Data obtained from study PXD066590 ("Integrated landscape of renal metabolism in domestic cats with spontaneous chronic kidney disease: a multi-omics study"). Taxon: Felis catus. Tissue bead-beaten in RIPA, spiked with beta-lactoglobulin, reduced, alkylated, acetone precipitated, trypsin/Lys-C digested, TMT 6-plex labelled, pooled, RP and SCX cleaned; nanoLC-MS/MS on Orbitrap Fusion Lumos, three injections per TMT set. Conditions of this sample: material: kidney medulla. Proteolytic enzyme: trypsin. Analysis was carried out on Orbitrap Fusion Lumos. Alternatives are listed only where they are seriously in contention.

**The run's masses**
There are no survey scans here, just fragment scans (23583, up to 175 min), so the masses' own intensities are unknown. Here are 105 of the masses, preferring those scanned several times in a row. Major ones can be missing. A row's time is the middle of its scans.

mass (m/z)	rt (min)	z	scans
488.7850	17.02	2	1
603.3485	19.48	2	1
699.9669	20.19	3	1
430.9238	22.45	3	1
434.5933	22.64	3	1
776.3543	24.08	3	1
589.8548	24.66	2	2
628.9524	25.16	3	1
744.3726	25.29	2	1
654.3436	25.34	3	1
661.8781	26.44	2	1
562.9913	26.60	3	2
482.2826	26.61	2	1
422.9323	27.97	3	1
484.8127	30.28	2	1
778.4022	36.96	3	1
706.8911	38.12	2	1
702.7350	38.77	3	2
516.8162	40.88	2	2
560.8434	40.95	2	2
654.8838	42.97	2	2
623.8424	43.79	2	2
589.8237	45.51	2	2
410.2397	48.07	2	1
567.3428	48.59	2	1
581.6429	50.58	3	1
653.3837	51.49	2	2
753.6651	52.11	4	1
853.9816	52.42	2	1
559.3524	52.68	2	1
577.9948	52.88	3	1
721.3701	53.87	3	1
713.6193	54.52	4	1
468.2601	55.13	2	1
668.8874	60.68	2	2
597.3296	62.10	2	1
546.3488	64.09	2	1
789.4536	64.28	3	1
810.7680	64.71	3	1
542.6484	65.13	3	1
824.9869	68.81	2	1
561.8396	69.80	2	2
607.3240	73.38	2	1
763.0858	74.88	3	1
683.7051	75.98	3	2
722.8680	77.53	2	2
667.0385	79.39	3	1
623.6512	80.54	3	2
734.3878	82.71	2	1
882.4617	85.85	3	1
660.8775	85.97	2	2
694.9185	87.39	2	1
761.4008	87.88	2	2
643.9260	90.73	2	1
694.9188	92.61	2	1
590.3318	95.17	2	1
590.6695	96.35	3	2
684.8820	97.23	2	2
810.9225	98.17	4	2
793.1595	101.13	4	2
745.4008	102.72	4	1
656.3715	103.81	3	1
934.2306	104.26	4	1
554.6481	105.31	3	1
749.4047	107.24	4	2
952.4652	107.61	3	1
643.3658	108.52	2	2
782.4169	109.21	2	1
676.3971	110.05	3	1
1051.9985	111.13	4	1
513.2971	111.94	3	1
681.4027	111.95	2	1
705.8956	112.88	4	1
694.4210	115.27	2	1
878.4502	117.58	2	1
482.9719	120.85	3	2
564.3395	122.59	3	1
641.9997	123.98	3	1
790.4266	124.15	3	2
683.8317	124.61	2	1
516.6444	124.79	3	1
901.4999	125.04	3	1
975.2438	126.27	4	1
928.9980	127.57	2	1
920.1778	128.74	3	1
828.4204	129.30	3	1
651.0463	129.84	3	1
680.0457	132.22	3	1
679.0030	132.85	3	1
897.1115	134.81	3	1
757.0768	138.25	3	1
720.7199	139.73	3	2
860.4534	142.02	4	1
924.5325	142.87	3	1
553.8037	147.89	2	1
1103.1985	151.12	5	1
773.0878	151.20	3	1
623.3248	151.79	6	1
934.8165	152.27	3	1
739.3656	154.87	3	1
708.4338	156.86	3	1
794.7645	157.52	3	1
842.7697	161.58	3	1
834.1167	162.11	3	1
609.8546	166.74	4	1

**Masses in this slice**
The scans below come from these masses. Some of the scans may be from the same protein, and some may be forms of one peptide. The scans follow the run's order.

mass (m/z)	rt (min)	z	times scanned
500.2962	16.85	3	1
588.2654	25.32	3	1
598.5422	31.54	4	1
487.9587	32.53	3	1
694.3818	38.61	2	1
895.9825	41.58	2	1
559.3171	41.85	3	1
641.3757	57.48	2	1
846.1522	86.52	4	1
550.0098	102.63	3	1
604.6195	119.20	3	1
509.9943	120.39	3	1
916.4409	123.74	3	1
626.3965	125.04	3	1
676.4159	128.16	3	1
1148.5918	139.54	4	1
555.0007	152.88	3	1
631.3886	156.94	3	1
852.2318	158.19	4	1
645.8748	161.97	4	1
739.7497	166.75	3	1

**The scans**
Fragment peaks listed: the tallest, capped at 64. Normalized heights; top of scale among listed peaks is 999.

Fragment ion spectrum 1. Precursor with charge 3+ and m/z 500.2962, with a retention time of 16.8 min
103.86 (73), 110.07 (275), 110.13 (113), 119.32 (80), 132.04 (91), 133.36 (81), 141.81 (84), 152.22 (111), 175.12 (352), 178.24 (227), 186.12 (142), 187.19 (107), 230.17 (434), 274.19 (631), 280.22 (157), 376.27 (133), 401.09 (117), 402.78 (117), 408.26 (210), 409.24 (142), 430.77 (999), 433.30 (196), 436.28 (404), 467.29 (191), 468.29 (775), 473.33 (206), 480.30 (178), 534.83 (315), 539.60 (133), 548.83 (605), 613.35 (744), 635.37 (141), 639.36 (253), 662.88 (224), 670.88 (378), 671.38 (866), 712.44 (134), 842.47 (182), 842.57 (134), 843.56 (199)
Candidate peptides:
* [+229.1629]-K[+229.1629]ASDVHEVR	80%
From: Pyruvate kinase PKM (PKM, P11979), if the peptide is right
Marked peaks:
  175.12 y1
  274.19 y2
  639.36 y5
  430.77 b4 2+
  480.30 b5 2+
  548.83 b6 2+
  613.35 b7 2+
  110.07 imm(H)
  230.17 cleaved tag

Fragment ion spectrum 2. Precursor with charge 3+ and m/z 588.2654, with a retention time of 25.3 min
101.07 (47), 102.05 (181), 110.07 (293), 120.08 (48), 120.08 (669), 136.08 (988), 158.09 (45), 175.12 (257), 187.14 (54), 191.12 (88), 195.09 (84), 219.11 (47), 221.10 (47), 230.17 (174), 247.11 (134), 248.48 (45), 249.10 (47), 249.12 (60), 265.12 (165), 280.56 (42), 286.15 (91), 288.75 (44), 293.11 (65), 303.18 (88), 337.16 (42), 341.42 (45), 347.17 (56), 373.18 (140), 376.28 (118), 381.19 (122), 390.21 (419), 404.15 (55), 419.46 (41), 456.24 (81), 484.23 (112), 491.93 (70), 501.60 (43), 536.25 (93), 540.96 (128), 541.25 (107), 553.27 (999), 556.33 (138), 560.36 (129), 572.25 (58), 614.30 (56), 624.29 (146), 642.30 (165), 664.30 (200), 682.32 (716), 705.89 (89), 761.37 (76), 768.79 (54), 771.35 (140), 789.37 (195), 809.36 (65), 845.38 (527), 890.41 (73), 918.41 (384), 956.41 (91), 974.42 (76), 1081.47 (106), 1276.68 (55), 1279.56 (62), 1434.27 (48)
Candidate peptides: no peptide assigned

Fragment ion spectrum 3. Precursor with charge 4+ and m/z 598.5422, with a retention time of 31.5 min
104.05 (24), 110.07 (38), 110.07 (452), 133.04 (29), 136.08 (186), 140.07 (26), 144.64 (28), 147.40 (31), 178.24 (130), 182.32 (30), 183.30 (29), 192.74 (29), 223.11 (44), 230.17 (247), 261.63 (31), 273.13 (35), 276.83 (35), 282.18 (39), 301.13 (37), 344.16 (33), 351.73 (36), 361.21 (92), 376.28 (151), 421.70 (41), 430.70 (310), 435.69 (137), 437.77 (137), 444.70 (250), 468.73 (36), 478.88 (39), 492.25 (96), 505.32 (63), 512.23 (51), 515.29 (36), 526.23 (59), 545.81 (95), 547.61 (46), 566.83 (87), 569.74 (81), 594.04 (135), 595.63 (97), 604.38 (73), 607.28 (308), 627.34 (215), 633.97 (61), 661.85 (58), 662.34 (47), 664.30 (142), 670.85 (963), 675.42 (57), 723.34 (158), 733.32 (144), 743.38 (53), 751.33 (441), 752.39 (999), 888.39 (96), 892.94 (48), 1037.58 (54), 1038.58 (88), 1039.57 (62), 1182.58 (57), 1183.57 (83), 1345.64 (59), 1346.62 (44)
Candidate peptides:
* [+229.1629]-MMN[+0.9840]GSHYSYSENRVEK[+229.1629]	99%
From: DJ-1/PfpI domain-containing protein (PARK7, A0ABI7ZWL6)
Marked peaks:
  376.28 y1
  505.32 y2
  604.38 y3
  437.77 y5 2+
  545.81 y7 2+
  627.34 y8 2+
  670.85 y9 2+
  752.39 y10 2+
  547.61 y11 3+
  892.94 y13 2+
  595.63 y13 3+
  633.97 y14 3+
  361.21 b1
  492.25 b2
  607.28 b3
  664.30 b4
  751.33 b5
  888.39 b6
  444.70 b6 2+
  526.23 b7 2+
  569.74 b8 2+
  661.85 y9-H2O 2+
  662.34 y9-NH3 2+
  743.38 y10-H2O 2+
  733.32 b5-H2O
  435.69 b6-H2O 2+
  723.34 a5
  594.04 p-H2O 4+
  273.13 internal HY-CO
  301.13 internal HY
  104.05 imm(M)
  110.07 imm(H)
  136.08 imm(Y)
  230.17 cleaved tag

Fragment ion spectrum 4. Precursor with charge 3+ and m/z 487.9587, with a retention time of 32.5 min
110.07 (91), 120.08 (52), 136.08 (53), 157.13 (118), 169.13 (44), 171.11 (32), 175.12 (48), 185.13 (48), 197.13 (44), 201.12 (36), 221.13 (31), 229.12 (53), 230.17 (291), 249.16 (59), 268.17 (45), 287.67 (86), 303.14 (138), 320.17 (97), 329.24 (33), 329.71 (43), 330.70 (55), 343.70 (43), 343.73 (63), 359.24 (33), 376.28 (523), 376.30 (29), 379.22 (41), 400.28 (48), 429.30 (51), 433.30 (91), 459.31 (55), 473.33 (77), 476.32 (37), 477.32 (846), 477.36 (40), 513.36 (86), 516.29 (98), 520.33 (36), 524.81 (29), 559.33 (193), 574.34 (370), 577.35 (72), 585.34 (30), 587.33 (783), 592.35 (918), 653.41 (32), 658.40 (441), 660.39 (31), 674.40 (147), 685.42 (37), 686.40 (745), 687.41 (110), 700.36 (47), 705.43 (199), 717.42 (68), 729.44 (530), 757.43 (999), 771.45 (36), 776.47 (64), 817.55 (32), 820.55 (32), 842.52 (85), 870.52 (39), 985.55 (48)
Candidate peptides:
* YRPVAVALDTK[+229.1629]	99%
From: Pyruvate kinase PKM (PKM, P11979)
Marked peaks:
  376.28 y1
  477.32 y2
  592.35 y3
  705.43 y4
  776.47 y5
  320.17 b2
  516.29 b4
  587.33 b5
  686.40 b6
  343.70 b6 2+
  757.43 b7
  379.22 b7 2+
  870.52 b8
  985.55 b9
  459.31 y2-H2O
  574.34 y3-H2O
  287.67 y3-H2O 2+
  303.14 b2-NH3
  559.33 a5
  658.40 a6
  729.44 a7
  842.52 a8
  157.13 internal AL-CO
  169.13 internal PV-CO
  171.11 internal VA
  185.13 internal AL
  197.13 internal PV
  201.12 internal LD-CO
  229.12 internal LD
  268.17 internal PVA
  136.08 imm(Y)
  230.17 cleaved tag

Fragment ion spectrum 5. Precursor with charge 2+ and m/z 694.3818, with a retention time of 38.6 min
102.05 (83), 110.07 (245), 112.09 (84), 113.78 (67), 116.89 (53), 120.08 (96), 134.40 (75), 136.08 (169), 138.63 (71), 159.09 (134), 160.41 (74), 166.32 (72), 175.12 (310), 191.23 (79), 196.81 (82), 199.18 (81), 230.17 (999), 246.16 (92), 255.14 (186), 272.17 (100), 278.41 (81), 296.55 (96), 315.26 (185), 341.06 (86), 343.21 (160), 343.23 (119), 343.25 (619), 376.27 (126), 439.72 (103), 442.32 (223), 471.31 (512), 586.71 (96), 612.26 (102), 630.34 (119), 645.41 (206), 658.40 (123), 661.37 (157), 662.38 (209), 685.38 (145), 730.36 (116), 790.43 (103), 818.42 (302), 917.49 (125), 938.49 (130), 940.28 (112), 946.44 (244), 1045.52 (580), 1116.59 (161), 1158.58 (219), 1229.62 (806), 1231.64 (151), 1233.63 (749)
Candidate peptides:
* [+229.1629]-LVSEC[+57.0215]VQAPR	99%
From: D-aspartate oxidase (DDO, A0ABI7VYI5)
Marked peaks:
  175.12 y1
  272.17 y2
  343.21 y3
  730.36 y6
  946.44 y8
  1045.52 y9
  343.25 b1
  442.32 b2
  658.40 b4
  818.42 b5
  917.49 b6
  1116.59 b8
  255.14 y2-NH3
  315.26 a1
  790.43 a5
  685.38 p-H2O 2+
  102.05 imm(E)
  112.09 imm(R-NH3)
  230.17 cleaved tag

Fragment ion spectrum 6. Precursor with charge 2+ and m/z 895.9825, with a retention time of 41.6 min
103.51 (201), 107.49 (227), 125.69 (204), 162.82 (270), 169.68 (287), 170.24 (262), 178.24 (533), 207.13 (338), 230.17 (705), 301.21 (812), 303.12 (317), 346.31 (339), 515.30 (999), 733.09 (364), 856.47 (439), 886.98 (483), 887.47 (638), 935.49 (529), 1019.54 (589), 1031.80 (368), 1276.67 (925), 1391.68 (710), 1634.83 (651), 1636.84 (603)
Candidate peptides:
* [+229.1629]-AVDNQVYVATASPAR	90%
From: Omega-amidase NIT2 (NIT2, A0ABI7X8I0)
Marked peaks:
  935.49 y9
  1276.67 y12
  1391.68 y13
  301.21 b1
  515.30 b3
  856.47 b6
  1019.54 b7
  886.98 p-H2O 2+
  887.47 p-NH3 2+
  230.17 cleaved tag

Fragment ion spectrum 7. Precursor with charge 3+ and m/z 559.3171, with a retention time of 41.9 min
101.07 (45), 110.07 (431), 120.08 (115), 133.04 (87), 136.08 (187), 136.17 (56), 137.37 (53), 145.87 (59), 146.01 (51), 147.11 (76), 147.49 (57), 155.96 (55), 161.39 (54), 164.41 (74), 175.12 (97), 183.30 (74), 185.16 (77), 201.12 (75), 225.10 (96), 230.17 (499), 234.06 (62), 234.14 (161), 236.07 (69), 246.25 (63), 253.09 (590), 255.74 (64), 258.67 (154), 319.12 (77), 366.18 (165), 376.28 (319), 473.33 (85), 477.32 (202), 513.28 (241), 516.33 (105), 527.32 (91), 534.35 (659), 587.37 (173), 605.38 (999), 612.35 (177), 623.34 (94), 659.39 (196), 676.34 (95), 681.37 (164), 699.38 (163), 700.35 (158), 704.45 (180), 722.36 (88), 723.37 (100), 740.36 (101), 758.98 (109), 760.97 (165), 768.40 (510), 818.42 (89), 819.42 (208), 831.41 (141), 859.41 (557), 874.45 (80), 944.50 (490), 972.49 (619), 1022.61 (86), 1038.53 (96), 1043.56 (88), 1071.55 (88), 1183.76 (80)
Candidate peptides:
* RLGGEVSC[+57.0215]LVAGTK[+229.1629]	99%
From: Electron transfer flavoprotein subunit alpha, mitochondrial (ETFA, A0ABI7Y222)
Marked peaks:
  376.28 y1
  477.32 y2
  534.35 y3
  605.38 y4
  704.45 y5
  513.28 b5
  612.35 b6
  699.38 b7
  859.41 b8
  972.49 b9
  1071.55 b10
  516.33 y3-H2O
  258.67 y3-H2O 2+
  587.37 y4-H2O
  681.37 b7-H2O
  831.41 a8
  944.50 a9
  1043.56 a10
  133.04 imm(C(cam))
  230.17 cleaved tag

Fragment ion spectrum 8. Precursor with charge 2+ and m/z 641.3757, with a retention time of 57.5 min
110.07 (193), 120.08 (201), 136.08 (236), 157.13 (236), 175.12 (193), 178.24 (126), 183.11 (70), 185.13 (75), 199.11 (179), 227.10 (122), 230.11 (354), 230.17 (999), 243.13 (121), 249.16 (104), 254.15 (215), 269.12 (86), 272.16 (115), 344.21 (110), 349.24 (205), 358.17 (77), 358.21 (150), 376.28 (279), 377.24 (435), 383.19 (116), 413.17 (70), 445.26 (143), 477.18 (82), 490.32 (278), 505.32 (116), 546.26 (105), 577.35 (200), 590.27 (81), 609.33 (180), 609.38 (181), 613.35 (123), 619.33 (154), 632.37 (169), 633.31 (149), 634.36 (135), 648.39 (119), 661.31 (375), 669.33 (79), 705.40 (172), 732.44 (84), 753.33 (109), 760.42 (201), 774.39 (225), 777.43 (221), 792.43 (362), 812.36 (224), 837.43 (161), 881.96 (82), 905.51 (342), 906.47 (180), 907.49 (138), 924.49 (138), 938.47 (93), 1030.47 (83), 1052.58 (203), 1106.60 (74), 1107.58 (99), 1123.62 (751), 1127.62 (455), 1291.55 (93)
Candidate peptides:
* [+229.1629]-YLAAEEK[+229.1629]	65%
From: C2 domain-containing protein (CEP120, A0ABI7YNF0), if the peptide is right
Marked peaks:
  376.28 y1
  505.32 y2
  634.36 y3
  705.40 y4
  445.26 y6 2+
  577.35 b3
  648.39 b4
  777.43 b5
  906.47 b6
  632.37 p-H2O 2+
  136.08 imm(Y)
  230.17 cleaved tag

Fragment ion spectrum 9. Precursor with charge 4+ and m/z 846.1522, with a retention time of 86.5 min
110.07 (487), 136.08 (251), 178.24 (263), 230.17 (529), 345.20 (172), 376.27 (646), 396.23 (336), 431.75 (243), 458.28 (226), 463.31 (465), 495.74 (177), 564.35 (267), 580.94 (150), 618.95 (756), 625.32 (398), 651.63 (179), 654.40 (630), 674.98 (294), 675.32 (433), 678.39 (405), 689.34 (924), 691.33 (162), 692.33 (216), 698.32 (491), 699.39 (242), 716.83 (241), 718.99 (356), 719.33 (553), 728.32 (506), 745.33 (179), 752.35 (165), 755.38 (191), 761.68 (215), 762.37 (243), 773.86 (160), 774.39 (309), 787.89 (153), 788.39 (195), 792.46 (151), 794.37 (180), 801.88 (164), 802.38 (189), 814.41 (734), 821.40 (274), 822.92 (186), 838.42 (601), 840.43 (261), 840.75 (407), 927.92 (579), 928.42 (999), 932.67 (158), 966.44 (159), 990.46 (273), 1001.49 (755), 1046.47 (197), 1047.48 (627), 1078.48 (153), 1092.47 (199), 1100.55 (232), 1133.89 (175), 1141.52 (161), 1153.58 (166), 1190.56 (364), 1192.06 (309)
Candidate peptides:
* [+229.1629]-DLPVHAC[+57.0215]SYC[+57.0215]GIHDPAC[+57.0215]VVYC[+57.0215]NTSK[+229.1629]	99%
From: Upf1 domain-containing protein (UPF1, A0ABI8AFG5)
Marked peaks:
  376.27 y1
  463.31 y2
  564.35 y3
  678.39 y4
  838.42 y5
  1001.49 y6
  1100.55 y7
  345.20 b1
  458.28 b2
  654.40 b4
  396.23 b5 2+
  431.75 b6 2+
  716.83 b10 2+
  745.33 b11 2+
  801.88 b12 2+
  927.92 b14 2+
  618.95 b14 3+
  674.98 b16 3+
  728.32 b17 3+
  1141.52 b18 2+
  794.37 b19 3+
  821.40 y5-NH3
  1046.47 y16-H2O 2+
  110.07 imm(H)
  136.08 imm(Y)
  230.17 cleaved tag
  802.38 b12 2+ isotope
  928.42 b14 2+ isotope

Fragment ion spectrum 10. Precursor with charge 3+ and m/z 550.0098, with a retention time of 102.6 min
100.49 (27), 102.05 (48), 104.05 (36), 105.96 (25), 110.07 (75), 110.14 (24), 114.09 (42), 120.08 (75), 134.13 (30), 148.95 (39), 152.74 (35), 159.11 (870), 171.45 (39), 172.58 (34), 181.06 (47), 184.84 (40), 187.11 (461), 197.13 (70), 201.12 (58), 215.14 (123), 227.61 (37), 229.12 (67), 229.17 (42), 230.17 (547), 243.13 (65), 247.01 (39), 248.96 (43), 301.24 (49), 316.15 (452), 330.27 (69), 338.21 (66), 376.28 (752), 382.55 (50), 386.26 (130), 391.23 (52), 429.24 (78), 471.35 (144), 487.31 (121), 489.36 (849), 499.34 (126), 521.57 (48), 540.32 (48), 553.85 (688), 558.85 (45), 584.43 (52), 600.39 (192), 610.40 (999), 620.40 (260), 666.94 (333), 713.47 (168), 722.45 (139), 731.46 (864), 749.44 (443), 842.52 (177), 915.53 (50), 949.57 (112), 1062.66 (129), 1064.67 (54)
Candidate peptides:
* SVEILK[+229.1629]EMIK[+229.1629]	99%
From: Pyruvate kinase PKM (PKM, P11979)
Marked peaks:
  376.28 y1
  489.36 y2
  620.40 y3
  749.44 y4
  553.85 y5 2+
  610.40 y6 2+
  666.94 y7 2+
  731.46 y8 2+
  187.11 b2
  316.15 b3
  429.24 b4
  471.35 y2-H2O
  722.45 y8-H2O 2+
  159.11 a2
  201.12 internal VE-CO
  215.14 internal EI-CO
  229.12 internal VE
  243.13 internal EI
  487.31 internal K[+229.1629]E
  584.43 internal ILK[+229.1629]
  600.39 internal LK[+229.1629]E
  713.47 internal EILK[+229.1629]
  102.05 imm(E)
  104.05 imm(M)
  230.17 cleaved tag

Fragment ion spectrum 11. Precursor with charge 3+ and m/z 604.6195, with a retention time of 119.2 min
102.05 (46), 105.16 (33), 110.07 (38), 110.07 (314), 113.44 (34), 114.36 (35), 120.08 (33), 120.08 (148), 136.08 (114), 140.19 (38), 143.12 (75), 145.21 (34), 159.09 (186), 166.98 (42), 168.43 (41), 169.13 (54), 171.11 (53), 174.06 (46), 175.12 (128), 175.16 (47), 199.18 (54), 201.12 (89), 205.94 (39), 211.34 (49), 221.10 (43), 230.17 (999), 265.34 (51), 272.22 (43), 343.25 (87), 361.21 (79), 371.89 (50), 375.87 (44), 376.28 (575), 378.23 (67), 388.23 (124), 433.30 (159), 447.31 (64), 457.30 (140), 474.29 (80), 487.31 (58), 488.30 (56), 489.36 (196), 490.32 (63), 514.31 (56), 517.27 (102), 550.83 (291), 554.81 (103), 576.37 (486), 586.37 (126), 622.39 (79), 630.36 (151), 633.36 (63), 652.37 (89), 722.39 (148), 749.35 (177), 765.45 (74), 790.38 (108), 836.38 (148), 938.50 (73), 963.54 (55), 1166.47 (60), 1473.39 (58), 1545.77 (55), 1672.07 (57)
Candidate peptides:
* [+229.1629]-MLC[+57.0215]DSWC[+57.0215]IEAAAR	99%
From: Very long-chain specific acyl-CoA dehydrogenase, mitochondrial (ACADVL, A0ABI7XMS7)
Marked peaks:
  175.12 y1
  388.23 y4
  517.27 y5
  630.36 y6
  790.38 y7
  361.21 b1
  474.29 b2
  749.35 b4
  836.38 b5
  102.05 imm(E)
  159.09 imm(W)
  230.17 cleaved tag

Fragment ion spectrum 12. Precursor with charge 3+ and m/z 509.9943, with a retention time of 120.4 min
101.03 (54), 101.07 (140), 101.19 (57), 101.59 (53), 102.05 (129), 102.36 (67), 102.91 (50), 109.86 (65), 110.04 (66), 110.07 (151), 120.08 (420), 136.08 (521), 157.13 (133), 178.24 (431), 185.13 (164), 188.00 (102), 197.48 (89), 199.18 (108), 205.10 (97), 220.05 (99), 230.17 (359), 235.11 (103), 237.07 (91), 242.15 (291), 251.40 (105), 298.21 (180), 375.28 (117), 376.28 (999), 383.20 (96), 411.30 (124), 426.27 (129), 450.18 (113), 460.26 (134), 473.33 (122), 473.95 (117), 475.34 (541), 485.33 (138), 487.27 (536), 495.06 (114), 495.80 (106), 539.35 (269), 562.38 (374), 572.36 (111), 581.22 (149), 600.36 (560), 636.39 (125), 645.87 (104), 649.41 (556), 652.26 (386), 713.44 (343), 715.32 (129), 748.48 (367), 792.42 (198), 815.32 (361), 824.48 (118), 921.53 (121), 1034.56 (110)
Candidate peptides:
* LALIQLQVSSVK[+229.1629]	99%
From: Omega-amidase NIT2 (NIT2, A0ABI7X8I0)
Marked peaks:
  376.28 y1
  475.34 y2
  562.38 y3
  649.41 y4
  748.48 y5
  185.13 b2
  298.21 b3
  411.30 b4
  539.35 b5
  157.13 a2
  426.27 internal ALIQ
  101.07 imm(Q)
  230.17 cleaved tag

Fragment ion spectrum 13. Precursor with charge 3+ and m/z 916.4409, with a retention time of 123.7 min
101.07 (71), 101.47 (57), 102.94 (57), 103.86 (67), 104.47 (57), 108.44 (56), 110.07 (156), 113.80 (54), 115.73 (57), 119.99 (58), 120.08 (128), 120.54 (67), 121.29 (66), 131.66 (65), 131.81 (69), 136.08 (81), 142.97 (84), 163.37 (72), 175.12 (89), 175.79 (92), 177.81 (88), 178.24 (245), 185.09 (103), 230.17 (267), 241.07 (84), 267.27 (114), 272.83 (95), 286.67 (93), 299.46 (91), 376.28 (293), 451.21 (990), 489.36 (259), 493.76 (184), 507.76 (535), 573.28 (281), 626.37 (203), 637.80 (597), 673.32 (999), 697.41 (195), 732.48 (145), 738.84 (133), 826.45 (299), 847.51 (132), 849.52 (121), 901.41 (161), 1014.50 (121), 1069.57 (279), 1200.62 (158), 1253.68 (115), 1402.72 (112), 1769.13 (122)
Candidate peptides:
* [+229.1629]-GSSHSTDLMEAMAMGSVEASYK[+229.1629]	99%
From: Pyruvate kinase PKM (PKM, P11979)
Marked peaks:
  376.28 y1
  626.37 y3
  697.41 y4
  826.45 y5
  1069.57 y8
  1200.62 y9
  1402.72 y11
  901.41 b7
  451.21 b7 2+
  1014.50 b8
  507.76 b8 2+
  573.28 b9 2+
  637.80 b10 2+
  673.32 b11 2+
  738.84 b12 2+
  110.07 imm(H)
  136.08 imm(Y)
  230.17 cleaved tag

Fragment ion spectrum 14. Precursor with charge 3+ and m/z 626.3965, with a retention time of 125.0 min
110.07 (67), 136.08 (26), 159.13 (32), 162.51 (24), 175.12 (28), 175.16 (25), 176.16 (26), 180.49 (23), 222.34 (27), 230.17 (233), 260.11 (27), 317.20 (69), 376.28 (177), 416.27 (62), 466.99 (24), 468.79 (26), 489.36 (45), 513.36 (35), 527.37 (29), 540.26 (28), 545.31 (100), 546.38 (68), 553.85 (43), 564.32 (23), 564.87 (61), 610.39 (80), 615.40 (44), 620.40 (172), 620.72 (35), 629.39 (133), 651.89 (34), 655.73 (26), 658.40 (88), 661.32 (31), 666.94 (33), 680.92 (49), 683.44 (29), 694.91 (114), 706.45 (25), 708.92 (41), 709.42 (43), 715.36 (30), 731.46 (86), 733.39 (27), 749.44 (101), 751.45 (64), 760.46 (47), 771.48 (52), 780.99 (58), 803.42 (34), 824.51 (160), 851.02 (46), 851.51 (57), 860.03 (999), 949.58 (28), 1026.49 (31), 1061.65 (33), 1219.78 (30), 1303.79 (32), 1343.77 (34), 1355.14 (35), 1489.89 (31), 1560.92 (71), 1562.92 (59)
Compared with scan 10, this peptide measures about 229.16 Da heavier. The peaks in common include scan 10's y1, y2, y3, y4, y5 2+, y6 2+, y7 2+ and y8 2+. Moved by the same mass: that scan's b2 to 416.27, b3 to 545.31, b4 to 658.40.
Candidate peptides:
* [+229.1629]-SVEILK[+229.1629]EMIK[+229.1629]	99%
From: Pyruvate kinase PKM (PKM, P11979)
Marked peaks:
  376.28 y1
  489.36 y2
  620.40 y3
  749.44 y4
  553.85 y5 2+
  1219.78 y6
  610.39 y6 2+
  666.94 y7 2+
  731.46 y8 2+
  780.99 y9 2+
  317.20 b1
  416.27 b2
  545.31 b3
  658.40 b4
  771.48 b5
  564.87 b6 2+
  629.39 b7 2+
  694.91 b8 2+
  751.45 b9 2+
  620.72 p-NH3 3+
  230.17 cleaved tag

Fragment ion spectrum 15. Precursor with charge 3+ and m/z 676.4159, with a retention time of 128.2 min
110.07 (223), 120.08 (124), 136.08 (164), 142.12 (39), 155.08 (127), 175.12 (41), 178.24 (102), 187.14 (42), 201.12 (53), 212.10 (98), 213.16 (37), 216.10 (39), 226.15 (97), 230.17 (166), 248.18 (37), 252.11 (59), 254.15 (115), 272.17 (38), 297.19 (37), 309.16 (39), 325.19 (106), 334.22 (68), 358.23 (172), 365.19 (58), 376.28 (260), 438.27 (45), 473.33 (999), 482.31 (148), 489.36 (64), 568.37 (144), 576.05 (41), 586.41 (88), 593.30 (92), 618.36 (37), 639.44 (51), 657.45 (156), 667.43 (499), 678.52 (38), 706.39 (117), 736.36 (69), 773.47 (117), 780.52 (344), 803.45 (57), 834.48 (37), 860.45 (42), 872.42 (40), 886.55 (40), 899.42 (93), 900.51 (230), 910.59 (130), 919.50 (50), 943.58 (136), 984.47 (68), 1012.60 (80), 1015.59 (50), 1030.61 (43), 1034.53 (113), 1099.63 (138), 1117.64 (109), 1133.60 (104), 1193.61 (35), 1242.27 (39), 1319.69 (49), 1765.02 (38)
Candidate peptides:
* [+229.1629]-QPLVIYSSPGVALPK[+229.1629]	99%
From: Choline/carnitine acyltransferase domain-containing protein (CRAT, A0ABI7XV32)
Marked peaks:
  376.28 y1
  473.33 y2
  586.41 y3
  657.45 y4
  910.59 y7
  358.23 b1
  568.37 b3
  667.43 b4
  780.52 b5
  943.58 b6
  1030.61 b7
  1117.64 b8
  639.44 y4-H2O
  1012.60 b7-H2O
  1099.63 b8-H2O
  155.08 internal PG
  213.16 internal LV
  254.15 internal PGV
  325.19 internal PGVA
  438.27 internal PGVAL
  136.08 imm(Y)
  230.17 cleaved tag

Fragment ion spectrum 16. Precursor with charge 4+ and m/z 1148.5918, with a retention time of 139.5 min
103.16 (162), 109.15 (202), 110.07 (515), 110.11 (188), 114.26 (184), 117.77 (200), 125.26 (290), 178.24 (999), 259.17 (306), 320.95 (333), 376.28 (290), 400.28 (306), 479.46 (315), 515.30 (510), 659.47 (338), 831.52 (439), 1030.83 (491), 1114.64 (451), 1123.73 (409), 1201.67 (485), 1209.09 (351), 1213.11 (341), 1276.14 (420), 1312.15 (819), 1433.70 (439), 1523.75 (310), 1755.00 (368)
Candidate peptides:
* [+229.1629]-AVDNQVYVATASPARDDQASYVAWGHSTVVSPWGDVLAK[+229.1629] at M+2	50%
* [+229.1629]-AVDN[+0.9840]QVYVATASPARDDQASYVAWGHSTVVSPWGDVLAK[+229.1629] at M+1	5%
From: Omega-amidase NIT2 (NIT2, A0ABI7X8I0), if the peptide is right
Marked peaks under the best match:
  376.28 y1
  659.47 y4
  831.52 y6
  1114.64 y8
  1201.67 y9
  400.28 b2
  515.30 b3
  1276.14 b22 2+
  110.07 imm(H)

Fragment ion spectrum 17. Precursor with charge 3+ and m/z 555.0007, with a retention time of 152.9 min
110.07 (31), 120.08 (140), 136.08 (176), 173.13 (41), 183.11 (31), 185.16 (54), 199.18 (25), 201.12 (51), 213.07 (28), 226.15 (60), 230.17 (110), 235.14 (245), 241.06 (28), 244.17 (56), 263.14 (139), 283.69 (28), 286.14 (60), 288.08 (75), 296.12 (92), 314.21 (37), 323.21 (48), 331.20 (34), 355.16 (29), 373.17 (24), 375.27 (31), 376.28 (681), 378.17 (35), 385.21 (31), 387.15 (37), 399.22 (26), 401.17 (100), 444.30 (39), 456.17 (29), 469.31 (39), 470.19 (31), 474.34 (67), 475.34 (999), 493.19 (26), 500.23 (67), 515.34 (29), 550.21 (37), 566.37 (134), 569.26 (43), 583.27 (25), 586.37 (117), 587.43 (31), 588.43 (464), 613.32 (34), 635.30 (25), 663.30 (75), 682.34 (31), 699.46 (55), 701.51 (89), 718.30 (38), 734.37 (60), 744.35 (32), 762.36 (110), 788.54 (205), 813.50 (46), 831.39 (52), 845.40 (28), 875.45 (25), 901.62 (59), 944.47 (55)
Candidate peptides:
* VYVDDGLISLLVK[+229.1629]	99%
From: Pyruvate kinase PKM (PKM, P11979)
Marked peaks:
  376.28 y1
  475.34 y2
  588.43 y3
  701.51 y4
  788.54 y5
  901.62 y6
  263.14 b2
  762.36 b7
  875.45 b8
  744.35 b7-H2O
  944.47 b9-H2O
  235.14 a2
  734.37 a7
  173.13 internal IS-CO
  183.11 internal IS-H2O
  201.12 internal IS
  286.14 internal DGL
  288.08 internal DDG
  314.21 internal LIS
  378.17 internal YVD
  387.15 internal VDDG
  399.22 internal DGLI
  401.17 internal DDGL
  493.19 internal YVDD
  136.08 imm(Y)
  230.17 cleaved tag

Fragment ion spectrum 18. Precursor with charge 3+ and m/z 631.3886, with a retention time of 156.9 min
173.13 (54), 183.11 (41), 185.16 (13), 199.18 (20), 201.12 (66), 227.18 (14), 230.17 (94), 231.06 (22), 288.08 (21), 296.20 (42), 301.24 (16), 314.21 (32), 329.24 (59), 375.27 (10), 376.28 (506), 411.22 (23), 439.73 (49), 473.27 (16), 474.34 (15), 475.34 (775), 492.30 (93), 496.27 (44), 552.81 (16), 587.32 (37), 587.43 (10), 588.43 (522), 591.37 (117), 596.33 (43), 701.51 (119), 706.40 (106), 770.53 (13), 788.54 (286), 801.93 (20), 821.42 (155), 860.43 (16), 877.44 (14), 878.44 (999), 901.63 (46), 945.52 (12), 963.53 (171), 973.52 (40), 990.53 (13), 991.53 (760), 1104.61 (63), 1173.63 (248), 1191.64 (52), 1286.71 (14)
Compared with scan 17, this peptide measures about 229.16 Da heavier. Shared peaks include scan 17's y1, y2, y3, y4, y5 and y6. Shifted by that mass: that scan's b2 to 492.30, b7 to 991.53, b8 to 1104.61.
Candidate peptides:
* [+229.1629]-VYVDDGLISLLVK[+229.1629]	99%
From: Pyruvate kinase PKM (PKM, P11979)
Marked peaks:
  376.28 y1
  475.34 y2
  588.43 y3
  701.51 y4
  788.54 y5
  901.63 y6
  329.24 b1
  492.30 b2
  591.37 b3
  706.40 b4
  821.42 b5
  878.44 b6
  991.53 b7
  1104.61 b8
  1191.64 b9
  770.53 y5-H2O
  860.43 b6-H2O
  973.52 b7-H2O
  1173.63 b9-H2O
  1286.71 b10-H2O
  301.24 a1
  963.53 a7
  173.13 internal IS-CO
  183.11 internal IS-H2O
  199.18 internal LI-CO
  201.12 internal IS
  227.18 internal LI
  231.06 internal DD
  288.08 internal DDG
  296.20 internal LIS-H2O
  314.21 internal LIS
  230.17 cleaved tag

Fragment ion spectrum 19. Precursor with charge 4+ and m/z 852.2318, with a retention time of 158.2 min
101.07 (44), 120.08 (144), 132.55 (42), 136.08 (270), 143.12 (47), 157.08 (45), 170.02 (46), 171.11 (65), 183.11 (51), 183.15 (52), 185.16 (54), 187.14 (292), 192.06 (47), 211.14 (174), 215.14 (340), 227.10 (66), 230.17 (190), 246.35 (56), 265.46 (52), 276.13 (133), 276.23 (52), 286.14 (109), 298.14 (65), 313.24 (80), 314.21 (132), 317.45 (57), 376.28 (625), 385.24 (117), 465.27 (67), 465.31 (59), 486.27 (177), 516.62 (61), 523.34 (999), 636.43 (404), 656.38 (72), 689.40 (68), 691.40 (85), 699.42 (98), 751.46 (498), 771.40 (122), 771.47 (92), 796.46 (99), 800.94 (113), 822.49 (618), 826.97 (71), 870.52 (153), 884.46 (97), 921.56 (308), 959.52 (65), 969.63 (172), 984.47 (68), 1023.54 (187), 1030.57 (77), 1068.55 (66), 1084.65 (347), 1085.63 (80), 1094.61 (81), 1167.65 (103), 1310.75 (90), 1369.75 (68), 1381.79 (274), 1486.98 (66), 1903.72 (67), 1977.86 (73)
Candidate peptides:
* TIVAINK[+229.1629]DPEAPIFQVADYGIVADLFK[+229.1629]	99%
From: Electron transfer flavoprotein subunit alpha, mitochondrial (ETFA, A0ABI7Y222)
Marked peaks:
  376.28 y1
  523.34 y2
  636.43 y3
  751.46 y4
  822.49 y5
  921.56 y6
  1369.75 y10
  826.97 y26 4+
  215.14 b2
  314.21 b3
  385.24 b4
  969.63 b7
  1084.65 b8
  1310.75 b10
  1381.79 b11
  691.40 b11 2+
  796.46 b13 2+
  187.14 a2
  143.12 internal VA-CO
  171.11 internal VA
  183.15 internal PI-CO
  211.14 internal PI
  227.10 internal PE
  276.13 internal FQ
  286.14 internal VAD
  298.14 internal PEA
  486.27 internal PIFQ
  656.38 internal PIFQVA
  101.07 imm(Q)
  120.08 imm(F)
  136.08 imm(Y)
  230.17 cleaved tag

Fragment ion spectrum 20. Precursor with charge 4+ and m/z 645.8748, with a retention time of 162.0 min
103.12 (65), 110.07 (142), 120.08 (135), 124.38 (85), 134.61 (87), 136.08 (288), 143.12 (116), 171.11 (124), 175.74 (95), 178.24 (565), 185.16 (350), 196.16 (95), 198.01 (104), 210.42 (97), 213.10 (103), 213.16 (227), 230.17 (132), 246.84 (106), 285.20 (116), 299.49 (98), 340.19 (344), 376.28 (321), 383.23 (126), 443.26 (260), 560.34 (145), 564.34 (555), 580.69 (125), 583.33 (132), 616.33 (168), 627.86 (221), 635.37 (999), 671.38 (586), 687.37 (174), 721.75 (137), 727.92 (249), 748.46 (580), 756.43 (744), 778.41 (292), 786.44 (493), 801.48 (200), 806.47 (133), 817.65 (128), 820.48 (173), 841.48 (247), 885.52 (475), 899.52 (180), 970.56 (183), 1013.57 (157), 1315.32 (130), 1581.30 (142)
Candidate peptides:
* IVAPELYIAVGISGAIQHLAGMK[+229.1629]	99%
From: Electron transfer flavoprotein subunit alpha, mitochondrial (ETFA, A0ABI7Y222)
Marked peaks:
  376.28 y1
  564.34 y3
  635.37 y4
  748.46 y5
  885.52 y6
  443.26 y6 2+
  1013.57 y7
  627.86 y10 2+
  671.38 y11 2+
  727.92 y12 2+
  756.43 y13 2+
  841.48 y15 2+
  213.16 b2
  786.44 b7
  899.52 b8
  970.56 b9
  185.16 a2
  143.12 internal VA-CO
  171.11 internal VA
  340.19 internal PEL
  616.33 internal PELYI
  687.37 internal PELYIA
  110.07 imm(H)
  136.08 imm(Y)
  230.17 cleaved tag

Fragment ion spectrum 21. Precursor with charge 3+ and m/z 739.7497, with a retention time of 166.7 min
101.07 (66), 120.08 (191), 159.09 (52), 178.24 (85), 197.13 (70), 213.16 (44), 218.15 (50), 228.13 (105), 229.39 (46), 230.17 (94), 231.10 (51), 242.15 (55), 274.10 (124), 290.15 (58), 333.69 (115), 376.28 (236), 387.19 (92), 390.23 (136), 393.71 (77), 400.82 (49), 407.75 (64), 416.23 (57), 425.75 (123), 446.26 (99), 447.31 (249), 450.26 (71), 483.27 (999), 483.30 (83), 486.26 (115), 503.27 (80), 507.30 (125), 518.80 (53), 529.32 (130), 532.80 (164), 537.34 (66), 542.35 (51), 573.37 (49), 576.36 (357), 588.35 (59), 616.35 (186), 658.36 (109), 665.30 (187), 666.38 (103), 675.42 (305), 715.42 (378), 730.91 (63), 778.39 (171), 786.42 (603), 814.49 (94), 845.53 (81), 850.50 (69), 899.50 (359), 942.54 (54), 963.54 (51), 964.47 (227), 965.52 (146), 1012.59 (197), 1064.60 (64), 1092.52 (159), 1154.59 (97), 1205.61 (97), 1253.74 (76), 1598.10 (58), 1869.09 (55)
Candidate peptides:
* SGELVVQALEQFAAVVEAK[+229.1629]	99%
From: Very long-chain specific acyl-CoA dehydrogenase, mitochondrial (ACADVL, A0ABI7XMS7)
Marked peaks:
  376.28 y1
  447.31 y2
  576.36 y3
  675.42 y4
  845.53 y6
  274.10 b3
  387.19 b4
  486.26 b5
  242.15 internal AAV
  290.15 internal FAA
  101.07 imm(Q)
  120.08 imm(F)
  230.17 cleaved tag

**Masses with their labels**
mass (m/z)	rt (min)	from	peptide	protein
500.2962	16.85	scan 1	[+229.1629]-K[+229.1629]ASDVHEVR (uncertain)	PKM, if the peptide is right
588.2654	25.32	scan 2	unassigned	-
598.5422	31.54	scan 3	[+229.1629]-MMN[+0.9840]GSHYSYSENRVEK[+229.1629]	PARK7
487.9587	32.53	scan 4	YRPVAVALDTK[+229.1629]	PKM
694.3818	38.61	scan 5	[+229.1629]-LVSEC[+57.0215]VQAPR	DDO
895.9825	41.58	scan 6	[+229.1629]-AVDNQVYVATASPAR	NIT2
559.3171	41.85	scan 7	RLGGEVSC[+57.0215]LVAGTK[+229.1629]	ETFA
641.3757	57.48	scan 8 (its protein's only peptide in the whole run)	[+229.1629]-YLAAEEK[+229.1629] (uncertain)	CEP120, if the peptide is right (rests on one peptide)
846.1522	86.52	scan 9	[+229.1629]-DLPVHAC[+57.0215]SYC[+57.0215]GIHDPAC[+57.0215]VVYC[+57.0215]NTSK[+229.1629]	UPF1
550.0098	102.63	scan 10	SVEILK[+229.1629]EMIK[+229.1629]	PKM
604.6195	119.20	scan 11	[+229.1629]-MLC[+57.0215]DSWC[+57.0215]IEAAAR	ACADVL
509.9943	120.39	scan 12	LALIQLQVSSVK[+229.1629]	NIT2
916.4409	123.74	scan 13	[+229.1629]-GSSHSTDLMEAMAMGSVEASYK[+229.1629]	PKM
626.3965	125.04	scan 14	[+229.1629]-SVEILK[+229.1629]EMIK[+229.1629]	PKM
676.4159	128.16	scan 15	[+229.1629]-QPLVIYSSPGVALPK[+229.1629]	CRAT
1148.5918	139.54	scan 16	[+229.1629]-AVDNQVYVATASPARDDQASYVAWGHSTVVSPWGDVLAK[+229.1629] at M+2 (only a guess)	NIT2, if the peptide is right
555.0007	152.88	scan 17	VYVDDGLISLLVK[+229.1629]	PKM
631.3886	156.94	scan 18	[+229.1629]-VYVDDGLISLLVK[+229.1629]	PKM
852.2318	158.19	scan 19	TIVAINK[+229.1629]DPEAPIFQVADYGIVADLFK[+229.1629]	ETFA
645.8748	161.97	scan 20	IVAPELYIAVGISGAIQHLAGMK[+229.1629]	ETFA
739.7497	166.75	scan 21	SGELVVQALEQFAAVVEAK[+229.1629]	ACADVL

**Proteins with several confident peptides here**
- Scans 4, 10, 13, 14, 17 and 18: 4 peptides of Pyruvate kinase PKM (PKM, P11979). These scans cover residues 57-66, 105-115, 174-186 and 401-422 of its 531 residues. Scan 1 may belong here too.
- Scans 6 and 12: 2 peptides of Omega-amidase NIT2 (NIT2, A0ABI7X8I0). These scans cover residues 4-15 and 194-208 of its 274 residues. Scan 16 may belong here too.
- Scans 7, 19 and 20: 3 peptides of Electron transfer flavoprotein subunit alpha, mitochondrial (ETFA, A0ABI7Y222). These scans cover residues 131-144, 354-376 and 380-406 of its 418 residues.
- Scans 11 and 21: 2 peptides of Very long-chain specific acyl-CoA dehydrogenase, mitochondrial (ACADVL, A0ABI7XMS7). These scans cover residues 532-550 and 601-613 of its 655 residues.